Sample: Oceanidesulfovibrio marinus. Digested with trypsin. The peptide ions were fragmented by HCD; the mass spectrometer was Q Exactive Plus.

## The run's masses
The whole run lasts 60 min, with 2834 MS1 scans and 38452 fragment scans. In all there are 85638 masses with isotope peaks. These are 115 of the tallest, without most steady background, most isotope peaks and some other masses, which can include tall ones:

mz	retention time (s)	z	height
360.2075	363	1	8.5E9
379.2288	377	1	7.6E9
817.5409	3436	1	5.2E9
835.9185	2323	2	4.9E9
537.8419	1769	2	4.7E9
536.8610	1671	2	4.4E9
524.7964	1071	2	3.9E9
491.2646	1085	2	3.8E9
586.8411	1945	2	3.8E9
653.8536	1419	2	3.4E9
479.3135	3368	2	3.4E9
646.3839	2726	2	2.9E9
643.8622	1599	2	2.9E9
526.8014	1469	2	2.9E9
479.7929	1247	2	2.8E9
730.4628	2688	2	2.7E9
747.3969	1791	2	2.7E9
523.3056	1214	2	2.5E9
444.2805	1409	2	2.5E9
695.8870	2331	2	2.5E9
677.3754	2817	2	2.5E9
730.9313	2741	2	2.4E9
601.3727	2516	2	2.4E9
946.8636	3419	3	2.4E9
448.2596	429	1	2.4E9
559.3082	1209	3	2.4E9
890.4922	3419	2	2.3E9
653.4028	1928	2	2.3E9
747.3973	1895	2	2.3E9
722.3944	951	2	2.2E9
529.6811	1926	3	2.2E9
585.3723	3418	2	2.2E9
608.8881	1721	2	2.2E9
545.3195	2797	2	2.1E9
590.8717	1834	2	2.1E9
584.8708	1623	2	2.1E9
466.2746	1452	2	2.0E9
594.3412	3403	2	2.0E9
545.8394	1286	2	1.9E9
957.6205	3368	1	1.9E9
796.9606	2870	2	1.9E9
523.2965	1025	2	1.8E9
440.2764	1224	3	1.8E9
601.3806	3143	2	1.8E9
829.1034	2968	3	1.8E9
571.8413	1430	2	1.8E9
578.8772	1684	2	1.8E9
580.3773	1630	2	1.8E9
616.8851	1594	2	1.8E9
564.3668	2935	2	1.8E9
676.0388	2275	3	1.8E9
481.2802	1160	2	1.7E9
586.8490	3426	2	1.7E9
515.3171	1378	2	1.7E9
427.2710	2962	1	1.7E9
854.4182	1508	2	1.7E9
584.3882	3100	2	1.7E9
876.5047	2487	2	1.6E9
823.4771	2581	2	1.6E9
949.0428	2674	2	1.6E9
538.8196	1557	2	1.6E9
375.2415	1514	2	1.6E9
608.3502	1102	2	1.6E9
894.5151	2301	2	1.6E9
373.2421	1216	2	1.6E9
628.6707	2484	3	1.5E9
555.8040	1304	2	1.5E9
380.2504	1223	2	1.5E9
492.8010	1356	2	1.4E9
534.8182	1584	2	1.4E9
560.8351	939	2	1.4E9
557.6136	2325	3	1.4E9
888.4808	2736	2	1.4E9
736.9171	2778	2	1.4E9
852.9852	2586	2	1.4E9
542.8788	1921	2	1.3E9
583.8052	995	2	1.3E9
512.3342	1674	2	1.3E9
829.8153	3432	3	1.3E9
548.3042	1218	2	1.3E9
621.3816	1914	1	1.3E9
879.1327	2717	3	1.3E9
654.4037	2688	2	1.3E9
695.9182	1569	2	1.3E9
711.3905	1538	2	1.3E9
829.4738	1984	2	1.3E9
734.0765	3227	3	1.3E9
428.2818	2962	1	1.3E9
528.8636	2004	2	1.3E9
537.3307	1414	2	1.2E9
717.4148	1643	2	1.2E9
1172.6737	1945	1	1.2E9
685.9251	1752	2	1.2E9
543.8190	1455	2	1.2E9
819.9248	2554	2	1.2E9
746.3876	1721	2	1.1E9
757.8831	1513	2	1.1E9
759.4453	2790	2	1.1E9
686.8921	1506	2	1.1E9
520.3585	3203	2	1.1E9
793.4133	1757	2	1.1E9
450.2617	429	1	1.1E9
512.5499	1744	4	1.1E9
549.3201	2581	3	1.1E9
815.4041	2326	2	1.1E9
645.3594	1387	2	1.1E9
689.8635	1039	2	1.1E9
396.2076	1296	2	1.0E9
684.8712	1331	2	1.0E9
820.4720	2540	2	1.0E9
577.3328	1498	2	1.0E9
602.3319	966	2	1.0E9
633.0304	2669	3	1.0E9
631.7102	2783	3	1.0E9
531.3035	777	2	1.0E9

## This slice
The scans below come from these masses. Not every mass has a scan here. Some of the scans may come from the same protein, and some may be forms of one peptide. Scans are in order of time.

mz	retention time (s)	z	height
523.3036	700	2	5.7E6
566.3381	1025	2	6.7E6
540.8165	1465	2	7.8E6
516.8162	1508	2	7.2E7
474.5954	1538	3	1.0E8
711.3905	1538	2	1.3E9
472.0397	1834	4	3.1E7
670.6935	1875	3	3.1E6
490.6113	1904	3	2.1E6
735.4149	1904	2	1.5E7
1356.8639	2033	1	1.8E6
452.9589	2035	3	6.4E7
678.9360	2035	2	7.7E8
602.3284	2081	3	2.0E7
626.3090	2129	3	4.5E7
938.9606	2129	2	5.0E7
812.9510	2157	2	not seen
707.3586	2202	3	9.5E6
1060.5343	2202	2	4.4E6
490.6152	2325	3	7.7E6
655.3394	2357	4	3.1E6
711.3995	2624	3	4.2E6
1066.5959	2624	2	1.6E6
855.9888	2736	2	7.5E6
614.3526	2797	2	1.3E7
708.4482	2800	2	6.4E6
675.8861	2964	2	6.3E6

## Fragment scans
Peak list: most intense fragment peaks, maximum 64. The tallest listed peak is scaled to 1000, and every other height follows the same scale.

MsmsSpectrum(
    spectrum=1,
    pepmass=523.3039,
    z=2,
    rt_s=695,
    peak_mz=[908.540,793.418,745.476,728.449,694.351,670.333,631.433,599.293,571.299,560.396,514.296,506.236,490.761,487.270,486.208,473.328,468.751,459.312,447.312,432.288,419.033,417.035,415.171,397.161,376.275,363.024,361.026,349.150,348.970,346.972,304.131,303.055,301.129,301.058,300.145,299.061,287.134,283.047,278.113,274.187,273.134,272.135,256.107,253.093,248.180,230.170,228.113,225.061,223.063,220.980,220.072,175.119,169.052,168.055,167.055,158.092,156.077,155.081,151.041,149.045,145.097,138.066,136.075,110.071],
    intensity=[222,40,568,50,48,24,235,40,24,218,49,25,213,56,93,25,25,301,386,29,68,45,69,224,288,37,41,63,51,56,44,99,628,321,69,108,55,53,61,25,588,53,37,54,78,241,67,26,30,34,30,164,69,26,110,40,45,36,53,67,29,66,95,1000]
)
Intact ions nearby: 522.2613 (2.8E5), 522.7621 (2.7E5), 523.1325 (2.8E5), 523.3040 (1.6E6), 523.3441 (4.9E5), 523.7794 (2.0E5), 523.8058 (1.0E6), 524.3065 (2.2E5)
Peak annotations: y1 +K(tmt) = 376.275 | y2 +A = 447.312 | y3 +L = 560.396 | y4 +A = 631.433 | y5 +N = 745.476 | y6 +Y = 908.540 | b2 +HY = 301.129 | b3 +N = 415.171 | b4 +A = 486.208 | b5 +L = 599.293 | b6 +A = 670.333 | y5-NH3 = 728.449 | b3-H2O = 397.161 | a2 = 273.134 | a5 = 571.299 | precursor-H2O(2+) = 514.296 | int YN = 278.113 | int YNA = 349.150 | immonium H = 110.071 | immonium Y = 136.075 | cleaved tag = 230.170
Best hit: HYNALAK(tmt)
Confidence: 99%

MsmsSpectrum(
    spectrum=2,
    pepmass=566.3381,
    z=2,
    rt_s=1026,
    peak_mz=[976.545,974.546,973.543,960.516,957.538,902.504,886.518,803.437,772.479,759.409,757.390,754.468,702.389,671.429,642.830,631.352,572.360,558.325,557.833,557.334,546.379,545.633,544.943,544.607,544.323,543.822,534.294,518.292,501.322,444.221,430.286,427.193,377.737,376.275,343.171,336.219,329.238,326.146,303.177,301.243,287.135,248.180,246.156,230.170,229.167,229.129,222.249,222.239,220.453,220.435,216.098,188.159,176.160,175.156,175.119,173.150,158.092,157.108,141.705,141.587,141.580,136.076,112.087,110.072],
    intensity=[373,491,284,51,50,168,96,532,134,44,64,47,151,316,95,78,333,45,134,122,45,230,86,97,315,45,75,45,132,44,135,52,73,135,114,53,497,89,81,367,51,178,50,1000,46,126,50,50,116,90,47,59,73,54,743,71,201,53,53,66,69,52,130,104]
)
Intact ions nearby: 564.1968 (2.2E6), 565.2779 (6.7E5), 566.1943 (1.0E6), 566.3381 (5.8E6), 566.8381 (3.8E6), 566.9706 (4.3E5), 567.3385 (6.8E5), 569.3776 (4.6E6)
Peak annotations: y1 +R = 175.119 | y2 +A = 246.156 | y6 = 631.352 | y7 +A = 702.389 | y8 +T = 803.437 | b1 +(tmt)-V = 329.238 | b2 +T = 430.286 | b3 +A = 501.322 | b4 +A = 572.360 | b5 +V = 671.429 | b6 +T = 772.479 | b7 +N = 886.518 | y1-H2O = 157.108 | y1-NH3 = 158.092 | y2-NH3 = 229.129 | y3-NH3 = 343.171 | y4-NH3 = 444.221 | b6-H2O = 754.468 | a1 = 301.243 | precursor-H2O(2+) = 557.334 | int TN = 216.098 | int TNA = 287.135 | immonium R-NH3 = 112.087 | cleaved tag = 230.170 | precursor-H2O(2+) 13C = 557.833
Best hit: (tmt)-VTAAVTNAR
Confidence: 99%

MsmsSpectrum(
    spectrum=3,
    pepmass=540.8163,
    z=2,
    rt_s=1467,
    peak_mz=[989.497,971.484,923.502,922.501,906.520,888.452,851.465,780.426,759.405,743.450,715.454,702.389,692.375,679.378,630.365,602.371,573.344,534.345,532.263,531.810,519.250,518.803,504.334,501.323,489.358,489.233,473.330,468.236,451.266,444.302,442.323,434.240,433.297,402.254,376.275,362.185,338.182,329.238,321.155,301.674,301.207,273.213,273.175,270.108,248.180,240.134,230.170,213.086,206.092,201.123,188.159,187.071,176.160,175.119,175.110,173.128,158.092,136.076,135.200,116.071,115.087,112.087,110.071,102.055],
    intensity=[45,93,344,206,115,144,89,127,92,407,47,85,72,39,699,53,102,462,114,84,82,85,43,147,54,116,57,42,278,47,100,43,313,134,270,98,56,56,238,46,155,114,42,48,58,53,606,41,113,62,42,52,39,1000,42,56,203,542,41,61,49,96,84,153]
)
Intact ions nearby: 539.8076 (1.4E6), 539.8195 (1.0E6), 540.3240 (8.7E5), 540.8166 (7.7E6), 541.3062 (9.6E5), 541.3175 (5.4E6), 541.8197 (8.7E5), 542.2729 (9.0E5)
Peak annotations: y1 +R = 175.119 | y2 +Y = 338.182 | y3 +L = 451.266 | y5 +VE = 679.378 | y6 +T = 780.426 | b1 +(tmt)-A = 301.207 | b2 +T = 402.254 | b3 +V = 501.323 | b4 +E = 630.365 | b5 +L = 743.450 | b6 +Y = 906.520 | y1-NH3 = 158.092 | y2-NH3 = 321.155 | y3-NH3 = 434.240 | a1 = 273.213 | a3 = 473.330 | a4 = 602.371 | a5 = 715.454 | precursor-H2O(2+) = 531.810 | int TV-CO = 173.128 | int TV = 201.123 | immonium E = 102.055 | immonium R-NH3 = 112.087 | immonium Y = 136.076 | cleaved tag = 230.170
Best hit: (tmt)-ATVELYR
Confidence: 99%

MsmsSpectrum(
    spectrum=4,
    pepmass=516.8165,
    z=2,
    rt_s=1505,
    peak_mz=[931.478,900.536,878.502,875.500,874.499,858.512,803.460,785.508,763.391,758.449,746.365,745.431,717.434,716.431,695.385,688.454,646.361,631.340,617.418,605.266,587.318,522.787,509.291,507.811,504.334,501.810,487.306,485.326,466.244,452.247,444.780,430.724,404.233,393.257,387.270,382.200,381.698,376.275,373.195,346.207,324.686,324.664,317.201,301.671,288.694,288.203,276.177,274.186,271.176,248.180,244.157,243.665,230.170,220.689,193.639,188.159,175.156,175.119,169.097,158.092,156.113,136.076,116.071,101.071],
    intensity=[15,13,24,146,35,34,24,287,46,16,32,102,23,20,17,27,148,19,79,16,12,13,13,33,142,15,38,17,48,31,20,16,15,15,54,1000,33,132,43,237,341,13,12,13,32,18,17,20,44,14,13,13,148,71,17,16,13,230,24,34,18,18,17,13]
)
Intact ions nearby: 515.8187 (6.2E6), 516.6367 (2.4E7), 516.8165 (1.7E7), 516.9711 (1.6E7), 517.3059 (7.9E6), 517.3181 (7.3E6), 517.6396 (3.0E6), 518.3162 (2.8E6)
Peak annotations: y1 +R = 175.119 | y2 +I = 288.203 | y3 +V = 387.270 | y6 +SLE = 716.431 | b1 +(tmt)-S = 317.201 | b2 +S = 404.233 | b4 +LE = 646.361 | b5 +V = 745.431 | b6 +I = 858.512 | y1-NH3 = 158.092 | y2-NH3 = 271.176 | a5 = 717.434 | precursor-H2O(2+) = 507.811 | cleaved tag = 230.170
Best hit: (tmt)-SSLEVIR
Confidence: 98%
Another precursor seems to contribute: (tmt)-RFDDPALQK(tmt) (3+), giving y1 = 376.275 | y2 = 504.334 | y3 = 617.418 | y4 = 688.454 | b4 = 763.391 | y5 = 785.508 | y6 = 900.536 | b6 = 931.478

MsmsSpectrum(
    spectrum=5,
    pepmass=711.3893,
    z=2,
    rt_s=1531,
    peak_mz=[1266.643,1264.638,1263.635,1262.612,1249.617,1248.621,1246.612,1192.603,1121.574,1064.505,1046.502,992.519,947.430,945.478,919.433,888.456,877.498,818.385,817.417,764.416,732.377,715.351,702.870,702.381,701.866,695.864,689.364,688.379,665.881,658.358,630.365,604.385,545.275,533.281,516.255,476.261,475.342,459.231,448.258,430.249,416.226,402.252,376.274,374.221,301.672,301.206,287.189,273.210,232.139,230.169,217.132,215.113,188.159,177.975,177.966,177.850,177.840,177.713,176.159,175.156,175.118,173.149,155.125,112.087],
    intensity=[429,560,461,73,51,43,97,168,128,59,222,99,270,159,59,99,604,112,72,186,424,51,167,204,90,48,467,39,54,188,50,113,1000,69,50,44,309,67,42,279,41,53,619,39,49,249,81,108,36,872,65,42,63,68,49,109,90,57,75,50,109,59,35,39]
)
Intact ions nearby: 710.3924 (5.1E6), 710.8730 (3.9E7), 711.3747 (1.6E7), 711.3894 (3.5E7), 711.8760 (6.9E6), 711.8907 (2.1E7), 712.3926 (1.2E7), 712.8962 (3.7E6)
Peak annotations: y1 +K(tmt) = 376.274 | y2 +V = 475.342 | y3 +E = 604.385 | y4 +C(cam) = 764.416 | y5 +L = 877.498 | y6 +D = 992.519 | y7 +E = 1121.574 | b1 +(tmt)-A = 301.206 | b2 +E = 430.249 | b3 +D = 545.275 | b4 +L = 658.358 | b5 +C(cam) = 818.385 | b6 +E = 947.430 | b7 +V = 1046.502 | a1 = 273.210 | a2 = 402.252 | a4 = 630.365 | a6 = 919.433 | precursor-H2O(2+) = 702.381 | precursor-NH3(2+) = 702.870 | cleaved tag = 230.169
Best hit: (tmt)-AEDLC(cam)EVK(tmt)
Confidence: 99%

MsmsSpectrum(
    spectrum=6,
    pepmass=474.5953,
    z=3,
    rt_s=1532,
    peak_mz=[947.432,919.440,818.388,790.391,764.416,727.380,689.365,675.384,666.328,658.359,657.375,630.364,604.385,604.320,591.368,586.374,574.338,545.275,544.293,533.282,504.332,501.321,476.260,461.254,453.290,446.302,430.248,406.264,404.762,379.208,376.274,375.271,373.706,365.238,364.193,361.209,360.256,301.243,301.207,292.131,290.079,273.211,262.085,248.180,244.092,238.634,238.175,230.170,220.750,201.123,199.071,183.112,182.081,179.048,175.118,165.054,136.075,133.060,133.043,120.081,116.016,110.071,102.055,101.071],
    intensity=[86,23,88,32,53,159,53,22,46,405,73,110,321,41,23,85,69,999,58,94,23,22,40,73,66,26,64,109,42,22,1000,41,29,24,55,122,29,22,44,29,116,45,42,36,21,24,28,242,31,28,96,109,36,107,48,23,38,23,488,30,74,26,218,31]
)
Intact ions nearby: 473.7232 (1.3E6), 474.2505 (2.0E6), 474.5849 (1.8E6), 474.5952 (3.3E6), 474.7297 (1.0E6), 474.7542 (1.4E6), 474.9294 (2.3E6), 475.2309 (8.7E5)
The same neutral mass as scan 5, in a different charge state and at about the same time. The peaks in common include scan 5's b2, b3, b4, b5, b6, y1, y3 and y4.
Peak annotations: y1 +K(tmt) = 376.274 | y2(2+) +V = 238.175 | y3 +E = 604.385 | y4 +C(cam) = 764.416 | b1 +(tmt)-A = 301.207 | b2 +E = 430.248 | b3 +D = 545.275 | b4 +L = 658.359 | b5 +C(cam) = 818.388 | b6 +E = 947.432 | y3-H2O = 586.374 | y4-H2O(2+) = 373.706 | a1 = 273.211 | a4 = 630.364 | a5 = 790.391 | a6 = 919.440 | int C(cam)E-CO = 262.085 | int C(cam)E = 290.079 | immonium E = 102.055 | immonium C(cam) = 133.043 | cleaved tag = 230.170
Best hit: (tmt)-AEDLC(cam)EVK(tmt)
Confidence: 99%

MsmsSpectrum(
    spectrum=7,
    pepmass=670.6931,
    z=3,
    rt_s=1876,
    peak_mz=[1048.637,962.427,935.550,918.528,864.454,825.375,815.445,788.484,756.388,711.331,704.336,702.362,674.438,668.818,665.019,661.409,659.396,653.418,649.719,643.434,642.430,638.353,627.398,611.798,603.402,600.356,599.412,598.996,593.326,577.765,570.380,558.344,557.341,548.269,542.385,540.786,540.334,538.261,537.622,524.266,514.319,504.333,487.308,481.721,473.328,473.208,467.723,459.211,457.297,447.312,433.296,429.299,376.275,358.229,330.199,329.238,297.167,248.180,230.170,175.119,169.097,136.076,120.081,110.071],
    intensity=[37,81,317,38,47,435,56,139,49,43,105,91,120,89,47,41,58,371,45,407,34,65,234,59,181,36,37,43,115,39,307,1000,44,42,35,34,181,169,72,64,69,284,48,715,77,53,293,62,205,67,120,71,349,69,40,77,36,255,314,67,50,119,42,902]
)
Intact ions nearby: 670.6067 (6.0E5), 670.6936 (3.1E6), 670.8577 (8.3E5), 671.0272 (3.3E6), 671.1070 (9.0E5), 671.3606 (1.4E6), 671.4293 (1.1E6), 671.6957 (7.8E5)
Peak annotations: y1 +K(tmt) = 376.275 | y2 +Q = 504.333 | y3 +V = 603.402 | y4 +A = 674.438 | y5 +N = 788.484 | y6 +F = 935.550 | y7 +I = 1048.637 | b3 +(tmt)-C(cam)GT = 548.269 | b4 +Y = 711.331 | b5 +N = 825.375 | b6 +H = 962.427 | b6(2+) = 481.721 | b7(2+) +I = 538.261 | b8(2+) +F = 611.798 | b9(2+) +N = 668.818 | b10(2+) +A = 704.336 | y2-NH3 = 487.308 | y6-NH3 = 918.528 | b6-NH3(2+) = 473.208 | precursor-NH3(3+) = 665.019 | immonium H = 110.071 | immonium F = 120.081 | immonium Y = 136.076 | cleaved tag = 230.170
Best hit: (tmt)-C(cam)GTYNHIFNAVQK(tmt)
Confidence: 99%

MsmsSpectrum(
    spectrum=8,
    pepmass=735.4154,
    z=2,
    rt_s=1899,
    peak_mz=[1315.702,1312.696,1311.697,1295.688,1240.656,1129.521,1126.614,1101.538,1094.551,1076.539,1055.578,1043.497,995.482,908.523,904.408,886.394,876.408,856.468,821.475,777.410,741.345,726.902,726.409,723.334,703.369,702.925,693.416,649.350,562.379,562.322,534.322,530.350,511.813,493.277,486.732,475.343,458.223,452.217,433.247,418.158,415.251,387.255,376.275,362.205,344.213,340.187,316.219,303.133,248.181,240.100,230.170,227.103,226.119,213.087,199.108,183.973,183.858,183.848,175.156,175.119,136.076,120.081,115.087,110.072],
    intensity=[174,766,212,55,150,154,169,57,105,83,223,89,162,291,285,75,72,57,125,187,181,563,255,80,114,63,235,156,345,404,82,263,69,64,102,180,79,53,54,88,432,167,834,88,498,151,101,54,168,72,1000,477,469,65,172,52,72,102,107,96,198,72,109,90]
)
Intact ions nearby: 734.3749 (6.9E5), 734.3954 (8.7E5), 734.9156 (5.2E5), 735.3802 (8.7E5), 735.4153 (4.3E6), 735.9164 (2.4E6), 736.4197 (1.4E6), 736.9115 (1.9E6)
Peak annotations: y1 +K(tmt) = 376.275 | y2 +V = 475.343 | y3 +S = 562.379 | y4 +M = 693.416 | y5 +Q = 821.475 | y7 +FS = 1055.578 | y8 +A = 1126.614 | b1 +(tmt)-N = 344.213 | b2 +A = 415.251 | b3 +F = 562.322 | b4 +S = 649.350 | b5 +Q = 777.410 | b7 +MS = 995.482 | b8 +V = 1094.551 | b8-H2O = 1076.539 | a1 = 316.219 | a2 = 387.255 | a3 = 534.322 | precursor-H2O(2+) = 726.409 | precursor-NH3(2+) = 726.902 | immonium F = 120.081 | cleaved tag = 230.170
Best hit: (tmt)-NAFSQMSVK(tmt)
Confidence: 99%

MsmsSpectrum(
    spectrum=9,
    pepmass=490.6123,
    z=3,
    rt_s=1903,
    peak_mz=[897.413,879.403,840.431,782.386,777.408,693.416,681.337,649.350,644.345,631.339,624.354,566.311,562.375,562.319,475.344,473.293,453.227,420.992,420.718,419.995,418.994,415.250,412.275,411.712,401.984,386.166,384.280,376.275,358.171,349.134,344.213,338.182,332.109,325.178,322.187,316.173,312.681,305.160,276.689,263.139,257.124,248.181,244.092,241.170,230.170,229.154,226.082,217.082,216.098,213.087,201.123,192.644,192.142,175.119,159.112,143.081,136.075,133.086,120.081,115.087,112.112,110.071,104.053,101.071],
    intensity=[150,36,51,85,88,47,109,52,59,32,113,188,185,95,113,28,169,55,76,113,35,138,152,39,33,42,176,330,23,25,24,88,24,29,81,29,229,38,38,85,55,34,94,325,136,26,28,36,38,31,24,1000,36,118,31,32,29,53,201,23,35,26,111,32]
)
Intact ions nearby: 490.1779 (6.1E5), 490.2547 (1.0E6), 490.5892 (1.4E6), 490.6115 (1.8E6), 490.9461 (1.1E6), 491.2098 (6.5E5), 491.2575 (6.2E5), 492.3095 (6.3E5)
Same neutral mass as scan 8, at another charge and at about the same time. Shared peaks include that scan's b2, b3, b4, b5, y1, y2, y3 and y4.
Peak annotations: y1 +K(tmt) = 376.275 | y2 +V = 475.344 | y3 +S = 562.375 | y4 +M = 693.416 | b1 +(tmt)-N = 344.213 | b2 +A = 415.250 | b3 +F = 562.319 | b4 +S = 649.350 | b5 +Q = 777.408 | b4-H2O = 631.339 | immonium Q = 101.071 | immonium M = 104.053 | immonium F = 120.081 | cleaved tag = 230.170
Best hit: (tmt)-NAFSQMSVK(tmt)
Confidence: 99%

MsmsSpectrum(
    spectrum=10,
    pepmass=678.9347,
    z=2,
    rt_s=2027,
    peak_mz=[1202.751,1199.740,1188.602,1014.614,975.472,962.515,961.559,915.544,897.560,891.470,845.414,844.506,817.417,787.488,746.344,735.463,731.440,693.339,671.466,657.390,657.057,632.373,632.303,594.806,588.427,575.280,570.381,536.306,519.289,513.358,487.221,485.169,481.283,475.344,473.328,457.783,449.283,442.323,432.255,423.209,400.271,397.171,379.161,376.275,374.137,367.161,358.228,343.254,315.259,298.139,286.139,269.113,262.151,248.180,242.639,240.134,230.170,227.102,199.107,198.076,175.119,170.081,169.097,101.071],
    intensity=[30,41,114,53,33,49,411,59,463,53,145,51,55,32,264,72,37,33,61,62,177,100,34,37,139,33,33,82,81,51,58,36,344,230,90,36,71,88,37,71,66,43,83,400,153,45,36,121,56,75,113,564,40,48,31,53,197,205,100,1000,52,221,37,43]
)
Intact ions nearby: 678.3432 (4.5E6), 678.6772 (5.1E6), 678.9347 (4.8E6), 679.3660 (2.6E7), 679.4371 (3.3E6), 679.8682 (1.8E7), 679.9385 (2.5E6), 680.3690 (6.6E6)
Peak annotations: y1 +K(tmt) = 376.275 | y5 = 787.488 | y6 +G = 844.506 | y7 +A = 915.544 | y8 +V = 1014.614 | b1 +(tmt)-I = 343.254 | b2 +V = 442.323 | b3 +A = 513.358 | b4 +G = 570.381 | a1 = 315.259 | cleaved tag = 230.170
Best hit: (tmt)-IVAGPNLSK(tmt)
Confidence: 90%

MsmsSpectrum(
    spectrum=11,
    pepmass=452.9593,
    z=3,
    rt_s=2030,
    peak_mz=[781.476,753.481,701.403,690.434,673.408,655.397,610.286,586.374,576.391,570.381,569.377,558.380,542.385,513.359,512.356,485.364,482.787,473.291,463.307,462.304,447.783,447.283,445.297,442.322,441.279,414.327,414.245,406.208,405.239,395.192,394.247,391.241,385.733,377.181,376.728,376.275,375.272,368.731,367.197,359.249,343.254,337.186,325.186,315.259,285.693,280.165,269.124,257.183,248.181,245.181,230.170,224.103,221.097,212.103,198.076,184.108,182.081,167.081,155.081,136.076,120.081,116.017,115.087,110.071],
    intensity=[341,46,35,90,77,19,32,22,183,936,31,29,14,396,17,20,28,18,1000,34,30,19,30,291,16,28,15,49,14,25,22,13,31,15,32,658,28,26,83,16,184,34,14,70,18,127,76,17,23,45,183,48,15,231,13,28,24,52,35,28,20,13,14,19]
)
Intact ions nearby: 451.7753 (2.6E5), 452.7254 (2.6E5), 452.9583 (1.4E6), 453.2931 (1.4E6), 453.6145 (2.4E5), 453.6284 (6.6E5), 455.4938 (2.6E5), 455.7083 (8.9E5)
The same neutral mass as scan 10, at another charge and at about the same time. Recurring here: that scan's b1, b2, b3, b4 and y1.
Peak annotations: y1 +K(tmt) = 376.275 | y2 +S = 463.307 | y3 +L = 576.391 | y4 +N = 690.434 | y5(2+) +P = 394.247 | b1 +(tmt)-I = 343.254 | b2 +V = 442.322 | b3 +A = 513.359 | b4 +G = 570.381 | b6 +PN = 781.476 | y1-NH3 = 359.249 | y2-H2O = 445.297 | y3-H2O = 558.380 | y4-NH3 = 673.408 | y5-NH3(2+) = 385.733 | y6-NH3(2+) = 414.245 | a1 = 315.259 | a2 = 414.327 | a3 = 485.364 | a4 = 542.385 | a6 = 753.481 | precursor-NH3(3+) = 447.283 | int GP = 155.081 | int PN-CO = 184.108 | int PN = 212.103 | int GPN = 269.124 | int PNL = 325.186 | cleaved tag = 230.170
Best hit: (tmt)-IVAGPNLSK(tmt)
Confidence: 99%

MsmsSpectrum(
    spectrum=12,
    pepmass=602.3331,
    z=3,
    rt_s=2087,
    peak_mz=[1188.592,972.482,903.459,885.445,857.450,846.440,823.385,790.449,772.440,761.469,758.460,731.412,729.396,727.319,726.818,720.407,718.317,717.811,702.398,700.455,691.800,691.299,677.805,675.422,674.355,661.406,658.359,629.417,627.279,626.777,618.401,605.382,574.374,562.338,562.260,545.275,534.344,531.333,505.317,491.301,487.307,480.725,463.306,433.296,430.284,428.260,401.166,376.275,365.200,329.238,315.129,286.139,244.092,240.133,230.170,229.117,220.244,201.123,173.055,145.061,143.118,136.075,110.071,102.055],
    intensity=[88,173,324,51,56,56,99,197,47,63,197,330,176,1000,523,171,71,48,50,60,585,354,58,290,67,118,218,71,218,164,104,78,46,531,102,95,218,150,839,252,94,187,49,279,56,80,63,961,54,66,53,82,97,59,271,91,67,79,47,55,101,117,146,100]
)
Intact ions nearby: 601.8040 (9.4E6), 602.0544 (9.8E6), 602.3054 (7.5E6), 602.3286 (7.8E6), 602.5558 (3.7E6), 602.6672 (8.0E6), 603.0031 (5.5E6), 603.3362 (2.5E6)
Peak annotations: y1 +K(tmt) = 376.275 | y2 +G = 433.296 | y3 +T = 534.344 | y4 +A = 605.382 | y5 +D = 720.407 | b3 +(tmt)-ADE = 545.275 | b4 +L = 658.359 | b5 +A = 729.396 | b6 +Q = 857.450 | b7 +D = 972.482 | y5-H2O = 702.398 | int AQD = 315.129 | immonium E = 102.055 | cleaved tag = 230.170
Best hit: (tmt)-ADELAQDIDATGK(tmt)
Confidence: 90%

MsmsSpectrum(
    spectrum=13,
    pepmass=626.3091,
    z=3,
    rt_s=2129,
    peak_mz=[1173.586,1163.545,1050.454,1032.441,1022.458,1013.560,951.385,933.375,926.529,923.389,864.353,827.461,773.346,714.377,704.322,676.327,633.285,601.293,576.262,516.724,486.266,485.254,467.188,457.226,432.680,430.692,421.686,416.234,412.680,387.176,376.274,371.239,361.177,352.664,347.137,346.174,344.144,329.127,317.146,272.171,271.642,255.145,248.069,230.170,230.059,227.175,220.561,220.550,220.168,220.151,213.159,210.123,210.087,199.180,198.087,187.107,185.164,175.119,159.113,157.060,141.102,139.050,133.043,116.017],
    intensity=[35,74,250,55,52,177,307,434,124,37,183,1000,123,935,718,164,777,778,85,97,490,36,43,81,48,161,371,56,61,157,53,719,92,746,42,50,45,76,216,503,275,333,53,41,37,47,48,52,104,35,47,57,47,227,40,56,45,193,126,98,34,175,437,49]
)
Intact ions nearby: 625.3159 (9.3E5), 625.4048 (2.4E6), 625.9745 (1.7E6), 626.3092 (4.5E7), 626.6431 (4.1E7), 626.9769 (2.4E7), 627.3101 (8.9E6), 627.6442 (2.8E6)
Peak annotations: y1 +R = 175.119 | y2 +P = 272.171 | y3 +V = 371.239 | y4 +D = 486.266 | y5 +D = 601.293 | y6 +I = 714.377 | y7 +L = 827.461 | y8 +V = 926.529 | y9 +S = 1013.560 | y10 +C(cam) = 1173.586 | b2 +(tmt)-GE = 416.234 | b3 +C(cam) = 576.262 | b4 +G = 633.285 | b5 +A = 704.322 | b6 +C(cam) = 864.353 | b7 +S = 951.385 | b8 +V = 1050.454 | b9 +L = 1163.545 | y2-NH3 = 255.145 | b7-H2O = 933.375 | b8-H2O = 1032.441 | a5 = 676.327 | a7 = 923.389 | a8 = 1022.458 | int SV-CO = 159.113 | int VL-CO = 185.164 | int SV = 187.107 | int LI-CO = 199.180 | int VL = 213.159 | int LI = 227.175 | int C(cam)S-H2O = 230.059 | int C(cam)S = 248.069 | int C(cam)SV-H2O = 329.127 | int IDD = 344.144 | int C(cam)SV = 347.137 | int LIDD = 457.226 | immonium C(cam) = 133.043 | cleaved tag = 230.170
Best hit: (tmt)-GEC(cam)GAC(cam)SVLIDDVPR
Confidence: 99%

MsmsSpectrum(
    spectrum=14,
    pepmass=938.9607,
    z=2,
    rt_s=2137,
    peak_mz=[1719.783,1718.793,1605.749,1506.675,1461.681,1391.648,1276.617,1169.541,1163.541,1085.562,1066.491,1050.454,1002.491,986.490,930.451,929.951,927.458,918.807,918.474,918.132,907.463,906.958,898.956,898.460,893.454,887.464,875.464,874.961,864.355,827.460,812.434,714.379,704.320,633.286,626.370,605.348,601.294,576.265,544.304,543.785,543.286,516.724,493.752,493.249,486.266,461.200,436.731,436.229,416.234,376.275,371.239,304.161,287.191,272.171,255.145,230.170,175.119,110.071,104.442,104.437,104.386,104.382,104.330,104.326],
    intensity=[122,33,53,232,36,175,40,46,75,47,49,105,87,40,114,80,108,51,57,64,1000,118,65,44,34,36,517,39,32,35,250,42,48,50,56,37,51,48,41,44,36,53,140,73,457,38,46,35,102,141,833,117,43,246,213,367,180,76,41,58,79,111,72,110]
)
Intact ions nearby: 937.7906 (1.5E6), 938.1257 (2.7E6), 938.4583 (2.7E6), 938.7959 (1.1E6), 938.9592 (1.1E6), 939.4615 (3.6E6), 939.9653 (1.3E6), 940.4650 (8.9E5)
The same neutral mass as scan 13, at another charge and at about the same time. Shared peaks include that scan's b9, y1, y2, y3, y4, y5, y6 and y7.
Peak annotations: y1 +R = 175.119 | y2 +P = 272.171 | y3 +V = 371.239 | y4 +D = 486.266 | y5 +D = 601.294 | y6 +I = 714.379 | y7 +L = 827.460 | y13 = 1461.681 | b1 +(tmt)-G = 287.191 | b2 +E = 416.234 | b3 +C(cam) = 576.265 | b4 +G = 633.286 | b5 +A = 704.320 | b6 +C(cam) = 864.355 | b8 +SV = 1050.454 | b9 +L = 1163.541 | b10 +I = 1276.617 | b11 +D = 1391.648 | b12 +D = 1506.675 | b13 +V = 1605.749 | y2-NH3 = 255.145 | precursor-H2O(2+) = 929.951 | precursor-NH3(2+) = 930.451 | cleaved tag = 230.170
Best hit: (tmt)-GEC(cam)GAC(cam)SVLIDDVPR
Confidence: 99%

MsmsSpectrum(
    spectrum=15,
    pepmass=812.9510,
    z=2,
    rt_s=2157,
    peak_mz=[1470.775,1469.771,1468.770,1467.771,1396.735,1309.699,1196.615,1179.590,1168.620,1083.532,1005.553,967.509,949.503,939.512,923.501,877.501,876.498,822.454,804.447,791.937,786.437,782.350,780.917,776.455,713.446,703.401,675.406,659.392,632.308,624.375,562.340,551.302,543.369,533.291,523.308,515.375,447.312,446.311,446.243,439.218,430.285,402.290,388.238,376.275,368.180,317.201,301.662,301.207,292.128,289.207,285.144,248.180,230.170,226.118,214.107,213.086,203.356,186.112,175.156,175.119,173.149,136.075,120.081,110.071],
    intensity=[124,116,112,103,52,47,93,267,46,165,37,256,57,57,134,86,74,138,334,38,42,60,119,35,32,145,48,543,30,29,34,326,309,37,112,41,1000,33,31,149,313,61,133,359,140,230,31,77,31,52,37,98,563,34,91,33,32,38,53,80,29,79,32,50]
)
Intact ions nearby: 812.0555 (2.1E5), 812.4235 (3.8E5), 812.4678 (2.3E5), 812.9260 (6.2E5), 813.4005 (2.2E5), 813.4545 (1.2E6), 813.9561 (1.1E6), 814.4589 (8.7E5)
Peak annotations: none
Best hit: unassigned

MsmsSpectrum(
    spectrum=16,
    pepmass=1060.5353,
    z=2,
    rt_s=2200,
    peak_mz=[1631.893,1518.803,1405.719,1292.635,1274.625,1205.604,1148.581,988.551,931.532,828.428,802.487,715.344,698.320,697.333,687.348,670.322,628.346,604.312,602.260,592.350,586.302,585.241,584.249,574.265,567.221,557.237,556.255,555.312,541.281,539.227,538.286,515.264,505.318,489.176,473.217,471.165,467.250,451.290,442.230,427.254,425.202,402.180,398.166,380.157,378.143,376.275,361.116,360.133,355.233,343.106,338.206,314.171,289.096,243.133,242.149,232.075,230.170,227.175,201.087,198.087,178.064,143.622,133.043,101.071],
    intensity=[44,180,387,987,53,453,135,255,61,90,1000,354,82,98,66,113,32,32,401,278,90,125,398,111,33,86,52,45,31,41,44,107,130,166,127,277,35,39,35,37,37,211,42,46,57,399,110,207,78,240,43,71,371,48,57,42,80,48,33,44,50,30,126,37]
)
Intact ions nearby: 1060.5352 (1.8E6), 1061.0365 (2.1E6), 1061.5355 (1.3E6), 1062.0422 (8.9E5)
Peak annotations: y1 +K(tmt) = 376.275 | y2 +E = 505.318 | y3 +S = 592.350 | y5 +PL = 802.487 | y6 +E = 931.532 | y7 +G = 988.551 | y8 +C(cam) = 1148.581 | y9 +G = 1205.604 | y10 +S = 1292.635 | y11 +I = 1405.719 | y12 +L = 1518.803 | y13 +L = 1631.893 | b2 +EA = 201.087 | b3 +C(cam) = 361.116 | b4 +Q = 489.176 | b5 +L = 602.260 | b6 +L = 715.344 | b7 +I = 828.428 | y10-H2O = 1274.625 | b3-H2O = 343.106 | b4-H2O = 471.165 | b5-H2O = 584.249 | b6-H2O = 697.333 | b6-NH3 = 698.320 | a5 = 574.265 | a6 = 687.348 | int LL = 227.175 | int AC(cam) = 232.075 | int QL = 242.149 | int C(cam)Q = 289.096 | int QLL = 355.233 | int AC(cam)Q = 360.133 | int C(cam)QL = 402.180 | int AC(cam)QL = 473.217 | int C(cam)QLL = 515.264 | immonium Q = 101.071 | immonium C(cam) = 133.043 | cleaved tag = 230.170
Best hit: EAC(cam)QLLISGC(cam)GEPLSEK(tmt)
Confidence: 99%

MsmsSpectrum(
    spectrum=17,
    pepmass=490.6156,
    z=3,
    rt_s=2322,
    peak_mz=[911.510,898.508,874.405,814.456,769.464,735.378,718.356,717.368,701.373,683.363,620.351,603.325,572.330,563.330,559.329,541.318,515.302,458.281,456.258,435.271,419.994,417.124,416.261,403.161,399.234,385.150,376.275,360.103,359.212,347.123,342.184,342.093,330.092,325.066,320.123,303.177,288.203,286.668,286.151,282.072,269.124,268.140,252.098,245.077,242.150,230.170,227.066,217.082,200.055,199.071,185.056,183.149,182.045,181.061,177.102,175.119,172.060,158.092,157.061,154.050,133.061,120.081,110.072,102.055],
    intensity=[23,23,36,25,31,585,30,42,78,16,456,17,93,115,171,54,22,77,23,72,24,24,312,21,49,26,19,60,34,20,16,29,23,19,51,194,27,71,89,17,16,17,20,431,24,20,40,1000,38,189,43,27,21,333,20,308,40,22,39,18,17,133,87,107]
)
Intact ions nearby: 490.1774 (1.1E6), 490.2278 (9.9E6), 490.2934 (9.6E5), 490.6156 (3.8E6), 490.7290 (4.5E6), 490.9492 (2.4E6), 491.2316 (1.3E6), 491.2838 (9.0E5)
Peak annotations: y1 +R = 175.119 | y2 +L = 288.203 | y3 +F = 435.271 | y4 +H = 572.330 | y4(2+) = 286.668 | y5 +E = 701.373 | y6 +L = 814.456 | y7 +P = 911.510 | y7(2+) = 456.258 | b1 +(tmt)-E = 359.212 | b2 +V = 458.281 | b3 +T = 559.329 | b5 +PL = 769.464 | b6 +E = 898.508 | y1-NH3 = 158.092 | y5-H2O = 683.363 | y5-H2O(2+) = 342.184 | b3-H2O = 541.318 | immonium E = 102.055 | immonium H = 110.072 | immonium F = 120.081 | cleaved tag = 230.170
Best hit: (tmt)-EVTPLEHFLR
Confidence: 99%

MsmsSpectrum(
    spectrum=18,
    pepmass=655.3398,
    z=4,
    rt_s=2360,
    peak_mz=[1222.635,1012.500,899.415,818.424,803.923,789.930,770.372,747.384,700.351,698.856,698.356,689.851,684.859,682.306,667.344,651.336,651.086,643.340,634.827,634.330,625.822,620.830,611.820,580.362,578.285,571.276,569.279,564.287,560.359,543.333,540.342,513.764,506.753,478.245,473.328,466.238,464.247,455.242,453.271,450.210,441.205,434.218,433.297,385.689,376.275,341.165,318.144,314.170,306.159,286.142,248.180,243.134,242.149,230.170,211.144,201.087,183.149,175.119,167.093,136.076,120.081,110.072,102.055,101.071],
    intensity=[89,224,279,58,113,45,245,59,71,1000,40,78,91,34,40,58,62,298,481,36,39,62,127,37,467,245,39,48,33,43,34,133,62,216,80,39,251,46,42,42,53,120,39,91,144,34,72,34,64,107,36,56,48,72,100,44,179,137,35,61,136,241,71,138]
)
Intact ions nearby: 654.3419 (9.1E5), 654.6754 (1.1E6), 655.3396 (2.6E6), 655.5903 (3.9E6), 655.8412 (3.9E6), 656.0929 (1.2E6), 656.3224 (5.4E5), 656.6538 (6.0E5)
Peak annotations: none
Best hit: no reliable match

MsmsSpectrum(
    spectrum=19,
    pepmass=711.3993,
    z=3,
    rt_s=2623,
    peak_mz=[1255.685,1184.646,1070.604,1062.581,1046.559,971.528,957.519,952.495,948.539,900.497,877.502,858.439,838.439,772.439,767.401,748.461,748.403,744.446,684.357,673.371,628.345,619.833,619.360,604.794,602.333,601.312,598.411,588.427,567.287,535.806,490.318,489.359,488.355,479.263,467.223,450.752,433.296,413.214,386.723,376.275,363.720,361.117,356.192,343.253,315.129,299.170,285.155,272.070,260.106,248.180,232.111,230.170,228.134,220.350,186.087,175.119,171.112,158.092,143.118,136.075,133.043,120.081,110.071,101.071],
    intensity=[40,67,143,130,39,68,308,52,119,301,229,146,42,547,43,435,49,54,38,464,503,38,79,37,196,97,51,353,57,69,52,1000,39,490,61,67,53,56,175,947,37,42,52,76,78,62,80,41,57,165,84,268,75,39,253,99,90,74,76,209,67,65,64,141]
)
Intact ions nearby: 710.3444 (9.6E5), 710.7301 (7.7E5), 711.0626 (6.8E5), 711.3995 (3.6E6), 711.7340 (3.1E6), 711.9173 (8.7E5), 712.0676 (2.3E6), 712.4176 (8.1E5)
Peak annotations: y1 +K(tmt) = 376.275 | y2 +L = 489.359 | y3 +V = 588.427 | y4 +C(cam) = 748.461 | y5 +E = 877.502 | y6 +A = 948.539 | y7 +N = 1062.581 | b1 +(tmt)-L = 343.253 | b4 +SGD = 602.333 | b5 +A = 673.371 | b6 +V = 772.439 | b7 +Q = 900.497 | b8 +G = 957.519 | b9 +L = 1070.604 | b10 +N = 1184.646 | b11 +A = 1255.685 | a6 = 744.446 | int AV-CO = 143.118 | int QG-CO = 158.092 | int AV = 171.112 | int QG = 186.087 | int VQ = 228.134 | int C(cam)V-CO = 232.111 | int C(cam)V = 260.106 | int VQG = 285.155 | int AVQ = 299.170 | int NAE = 315.129 | int AVQG = 356.192 | int AEC(cam) = 361.117 | int QGLN = 413.214 | immonium Q = 101.071 | immonium C(cam) = 133.043 | cleaved tag = 230.170
Best hit: (tmt)-LSGDAVQGLNAEC(cam)VLK(tmt)
Confidence: 99%

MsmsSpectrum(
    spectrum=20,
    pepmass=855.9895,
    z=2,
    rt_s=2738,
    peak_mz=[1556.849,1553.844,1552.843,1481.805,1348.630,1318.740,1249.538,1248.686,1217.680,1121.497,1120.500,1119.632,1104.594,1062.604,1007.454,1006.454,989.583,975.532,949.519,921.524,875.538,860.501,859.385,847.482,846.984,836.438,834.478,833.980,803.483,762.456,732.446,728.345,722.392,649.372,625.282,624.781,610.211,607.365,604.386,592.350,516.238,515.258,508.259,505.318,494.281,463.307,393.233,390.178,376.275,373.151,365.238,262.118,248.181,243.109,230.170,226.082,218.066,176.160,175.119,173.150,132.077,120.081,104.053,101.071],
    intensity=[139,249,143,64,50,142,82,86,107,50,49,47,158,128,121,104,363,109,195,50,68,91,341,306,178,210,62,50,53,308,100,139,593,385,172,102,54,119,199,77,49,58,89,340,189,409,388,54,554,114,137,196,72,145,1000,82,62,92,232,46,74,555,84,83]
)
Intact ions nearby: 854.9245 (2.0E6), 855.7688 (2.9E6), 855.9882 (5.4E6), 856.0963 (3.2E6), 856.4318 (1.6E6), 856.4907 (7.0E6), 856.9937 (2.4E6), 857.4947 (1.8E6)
Peak annotations: y1 +K(tmt) = 376.275 | y2 +S = 463.307 | y3 +E = 592.350 | y4 +G = 649.372 | y5 +L = 762.456 | y6 +I = 875.538 | y7 +N = 989.583 | y10 +TLD = 1318.740 | b1 +(tmt)-Y = 393.233 | b2 +T = 494.281 | b3 +L = 607.365 | b4 +D = 722.392 | b5 +N = 836.438 | b6 +I = 949.519 | b7 +L = 1062.604 | b8 +G = 1119.632 | a1 = 365.238 | a6 = 921.524 | precursor-H2O(2+) = 846.984 | precursor-NH3(2+) = 847.482 | cleaved tag = 230.170
Best hit: (tmt)-YTLDNILGESK(tmt)
Confidence: 99%

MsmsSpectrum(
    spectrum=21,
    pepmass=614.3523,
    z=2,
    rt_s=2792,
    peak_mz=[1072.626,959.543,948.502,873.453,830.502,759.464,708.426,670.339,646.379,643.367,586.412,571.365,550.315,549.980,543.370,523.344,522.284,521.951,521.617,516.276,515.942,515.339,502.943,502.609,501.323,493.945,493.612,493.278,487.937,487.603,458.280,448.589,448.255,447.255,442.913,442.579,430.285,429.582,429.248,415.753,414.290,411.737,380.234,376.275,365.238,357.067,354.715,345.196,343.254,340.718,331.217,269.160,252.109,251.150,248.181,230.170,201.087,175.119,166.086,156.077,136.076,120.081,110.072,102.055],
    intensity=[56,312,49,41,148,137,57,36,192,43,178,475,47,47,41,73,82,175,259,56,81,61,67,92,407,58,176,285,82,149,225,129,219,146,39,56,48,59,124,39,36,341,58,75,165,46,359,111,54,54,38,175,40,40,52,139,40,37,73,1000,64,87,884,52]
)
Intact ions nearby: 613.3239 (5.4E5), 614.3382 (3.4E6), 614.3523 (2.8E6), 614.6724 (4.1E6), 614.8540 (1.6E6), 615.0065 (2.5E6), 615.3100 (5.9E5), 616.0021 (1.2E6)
Peak annotations: y1 +H = 156.077 | y2 +I = 269.160 | b1 +(tmt)-L = 343.254 | b2 +A = 414.290 | b3 +T = 515.339 | b4 +M = 646.379 | b5 +I = 759.464 | b6 +A = 830.502 | b7 +E = 959.543 | b8 +I = 1072.626 | y2-H2O = 251.150 | immonium E = 102.055 | immonium H = 110.072 | cleaved tag = 230.170
Best hit: (tmt)-LATMIAEIH
Confidence: 99%

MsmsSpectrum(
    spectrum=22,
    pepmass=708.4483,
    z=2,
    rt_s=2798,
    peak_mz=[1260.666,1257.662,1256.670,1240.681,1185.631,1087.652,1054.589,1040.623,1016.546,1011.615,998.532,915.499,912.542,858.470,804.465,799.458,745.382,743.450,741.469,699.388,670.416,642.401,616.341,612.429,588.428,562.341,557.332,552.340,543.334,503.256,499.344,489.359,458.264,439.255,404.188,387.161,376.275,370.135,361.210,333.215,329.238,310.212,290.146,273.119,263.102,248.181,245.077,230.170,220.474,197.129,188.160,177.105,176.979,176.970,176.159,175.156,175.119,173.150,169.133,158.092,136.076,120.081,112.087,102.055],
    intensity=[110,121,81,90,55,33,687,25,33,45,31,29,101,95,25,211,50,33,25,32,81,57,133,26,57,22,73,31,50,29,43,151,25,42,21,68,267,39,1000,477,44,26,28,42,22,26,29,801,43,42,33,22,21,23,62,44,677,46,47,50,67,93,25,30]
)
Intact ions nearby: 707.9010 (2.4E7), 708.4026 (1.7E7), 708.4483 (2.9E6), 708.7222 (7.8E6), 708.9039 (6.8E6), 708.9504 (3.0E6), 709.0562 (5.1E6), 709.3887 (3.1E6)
Peak annotations: y1 +K(tmt) = 376.275 | y3 +AD = 562.341 | y5 +EL = 804.465 | y8 +GLI = 1087.652 | b1 +(tmt)-V = 329.238 | b3 +GL = 499.344 | b4 +I = 612.429 | b5 +E = 741.469 | b8 +LAD = 1040.623 | immonium E = 102.055 | cleaved tag = 230.170
Best hit: (tmt)-VGLIELADK(tmt)
Confidence: 90%
Another precursor seems to contribute: (tmt)-MPVLEIVNDR (2+), giving y1 = 175.119 | y2 = 290.146 | y3 = 404.188 | b2 = 458.264 | y4 = 503.256 | b3 = 557.332 | y5 = 616.341 | b4 = 670.416 | y6 = 745.382 | b5 = 799.458 | y7 = 858.470 | b6 = 912.542 | b7 = 1011.615 | y9 = 1054.589 | b9 = 1240.681

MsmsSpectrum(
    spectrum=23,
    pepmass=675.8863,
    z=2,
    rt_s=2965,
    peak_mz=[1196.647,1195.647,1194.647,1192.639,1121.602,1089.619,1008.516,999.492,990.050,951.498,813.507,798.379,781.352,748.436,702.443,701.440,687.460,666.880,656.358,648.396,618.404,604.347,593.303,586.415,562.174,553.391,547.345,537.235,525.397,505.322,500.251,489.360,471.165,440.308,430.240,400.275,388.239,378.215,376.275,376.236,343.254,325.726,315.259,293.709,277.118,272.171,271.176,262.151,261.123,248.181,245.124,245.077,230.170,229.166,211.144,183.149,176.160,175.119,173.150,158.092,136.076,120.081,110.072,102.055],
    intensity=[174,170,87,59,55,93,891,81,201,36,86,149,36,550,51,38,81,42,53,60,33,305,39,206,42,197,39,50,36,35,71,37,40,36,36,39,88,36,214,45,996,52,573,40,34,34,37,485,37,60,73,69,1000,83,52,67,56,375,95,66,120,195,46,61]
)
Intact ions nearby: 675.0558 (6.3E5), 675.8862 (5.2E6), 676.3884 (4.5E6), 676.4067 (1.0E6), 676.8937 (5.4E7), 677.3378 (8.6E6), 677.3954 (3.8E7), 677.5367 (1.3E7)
Peak annotations: y1 +R = 175.119 | y2 +S = 262.151 | y6 = 798.379 | y8 +PL = 1008.516 | b1 +(tmt)-L = 343.254 | b2 +P = 440.308 | b3 +L = 553.391 | b5 +PY = 813.507 | b7 +FE = 1089.619 | y1-NH3 = 158.092 | y2-NH3 = 245.124 | y4-NH3(2+) = 261.123 | y6-NH3 = 781.352 | a1 = 315.259 | a3 = 525.397 | precursor-H2O(2+) = 666.880 | int PL-CO = 183.149 | int PL = 211.144 | int FE = 277.118 | int PYFE = 537.235 | immonium E = 102.055 | immonium F = 120.081 | immonium Y = 136.076 | cleaved tag = 230.170
Best hit: (tmt)-LPLPYFESR
Confidence: 99%

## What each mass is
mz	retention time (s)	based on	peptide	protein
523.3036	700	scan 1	HYNALAK(tmt)	Lactate utilization protein (A0A6P1ZIQ6)
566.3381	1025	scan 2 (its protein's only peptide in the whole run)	(tmt)-VTAAVTNAR	DNA-3-methyladenine glycosylase I (A0A6P1ZHR7) (rests on one peptide)
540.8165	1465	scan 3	(tmt)-ATVELYR	Uncharacterized protein (A0ABX6NJ69)
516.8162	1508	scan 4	(tmt)-SSLEVIR	DUF4892 domain-containing protein (A0ABX6NL45)
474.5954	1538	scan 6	(tmt)-AEDLC(cam)EVK(tmt)	Lactate utilization protein (A0A6P1ZIQ6)
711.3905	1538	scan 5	(tmt)-AEDLC(cam)EVK(tmt)	Lactate utilization protein (A0A6P1ZIQ6)
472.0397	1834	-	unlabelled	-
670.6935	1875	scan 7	(tmt)-C(cam)GTYNHIFNAVQK(tmt)	(2Fe-2S)-binding protein (A0ABX6NFI6)
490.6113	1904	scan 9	(tmt)-NAFSQMSVK(tmt)	DUF4892 domain-containing protein (A0ABX6NL45)
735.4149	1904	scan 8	(tmt)-NAFSQMSVK(tmt)	DUF4892 domain-containing protein (A0ABX6NL45)
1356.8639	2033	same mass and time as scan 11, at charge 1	(tmt)-IVAGPNLSK(tmt)	Lactate utilization protein (A0A6P1ZIQ6)
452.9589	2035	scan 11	(tmt)-IVAGPNLSK(tmt)	Lactate utilization protein (A0A6P1ZIQ6)
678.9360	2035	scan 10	(tmt)-IVAGPNLSK(tmt)	Lactate utilization protein (A0A6P1ZIQ6)
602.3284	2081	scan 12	(tmt)-ADELAQDIDATGK(tmt)	DUF4892 domain-containing protein (A0ABX6NL45)
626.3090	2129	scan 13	(tmt)-GEC(cam)GAC(cam)SVLIDDVPR	(2Fe-2S)-binding protein (A0ABX6NFI6)
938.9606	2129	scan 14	(tmt)-GEC(cam)GAC(cam)SVLIDDVPR	(2Fe-2S)-binding protein (A0ABX6NFI6)
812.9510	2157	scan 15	unlabelled	-
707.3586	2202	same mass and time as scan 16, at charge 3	EAC(cam)QLLISGC(cam)GEPLSEK(tmt)	Lactate utilization protein (A0A6P1ZIQ6)
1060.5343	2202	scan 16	EAC(cam)QLLISGC(cam)GEPLSEK(tmt)	Lactate utilization protein (A0A6P1ZIQ6)
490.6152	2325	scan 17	(tmt)-EVTPLEHFLR	Uncharacterized protein (A0ABX6NJ69)
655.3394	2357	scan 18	unlabelled	-
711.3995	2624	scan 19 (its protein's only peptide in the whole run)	(tmt)-LSGDAVQGLNAEC(cam)VLK(tmt)	AsmA-like C-terminal domain-containing protein (A0ABX6NLC6) (rests on one peptide)
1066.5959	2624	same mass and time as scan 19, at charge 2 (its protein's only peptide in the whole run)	(tmt)-LSGDAVQGLNAEC(cam)VLK(tmt)	AsmA-like C-terminal domain-containing protein (A0ABX6NLC6) (rests on one peptide)
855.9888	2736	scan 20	(tmt)-YTLDNILGESK(tmt)	PAS domain-containing protein (A0ABX6NJL0)
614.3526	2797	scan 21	(tmt)-LATMIAEIH	Lactate utilization protein (A0A6P1ZIQ6)
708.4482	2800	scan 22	(tmt)-VGLIELADK(tmt)	PAS domain-containing protein (A0ABX6NJL0)
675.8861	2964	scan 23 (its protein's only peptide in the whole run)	(tmt)-LPLPYFESR	Peptidase domain-containing ABC transporter (A0ABX6NBN7) (rests on one peptide)

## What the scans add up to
- Scans 1, 5, 6, 10, 11, 16 and 21: 5 peptides of Lactate utilization protein (DQK91_10510, A0A6P1ZIQ6). These scans cover residues 42-66, 70-78, 80-86 and 135-143 of its 209 residues.
- Scans 3 and 17: 2 peptides of Uncharacterized protein (E8L03_15540, A0ABX6NJ69). These scans cover residues 155-164 and 272-278 of its 392 residues.
- Scans 4, 8, 9 and 12: 3 peptides of DUF4892 domain-containing protein (E8L03_16110, A0ABX6NL45). These scans cover residues 92-98, 146-154 and 212-224 of its 334 residues.
- Scans 7, 13 and 14: 2 peptides of (2Fe-2S)-binding protein (E8L03_10670, A0ABX6NFI6). These scans cover residues 111-125 and 205-217 of its 223 residues.
- Scans 20 and 22: 2 peptides of PAS domain-containing protein (E8L03_13210, A0ABX6NJL0). These scans cover residues 142-152 and 233-241 of its 477 residues.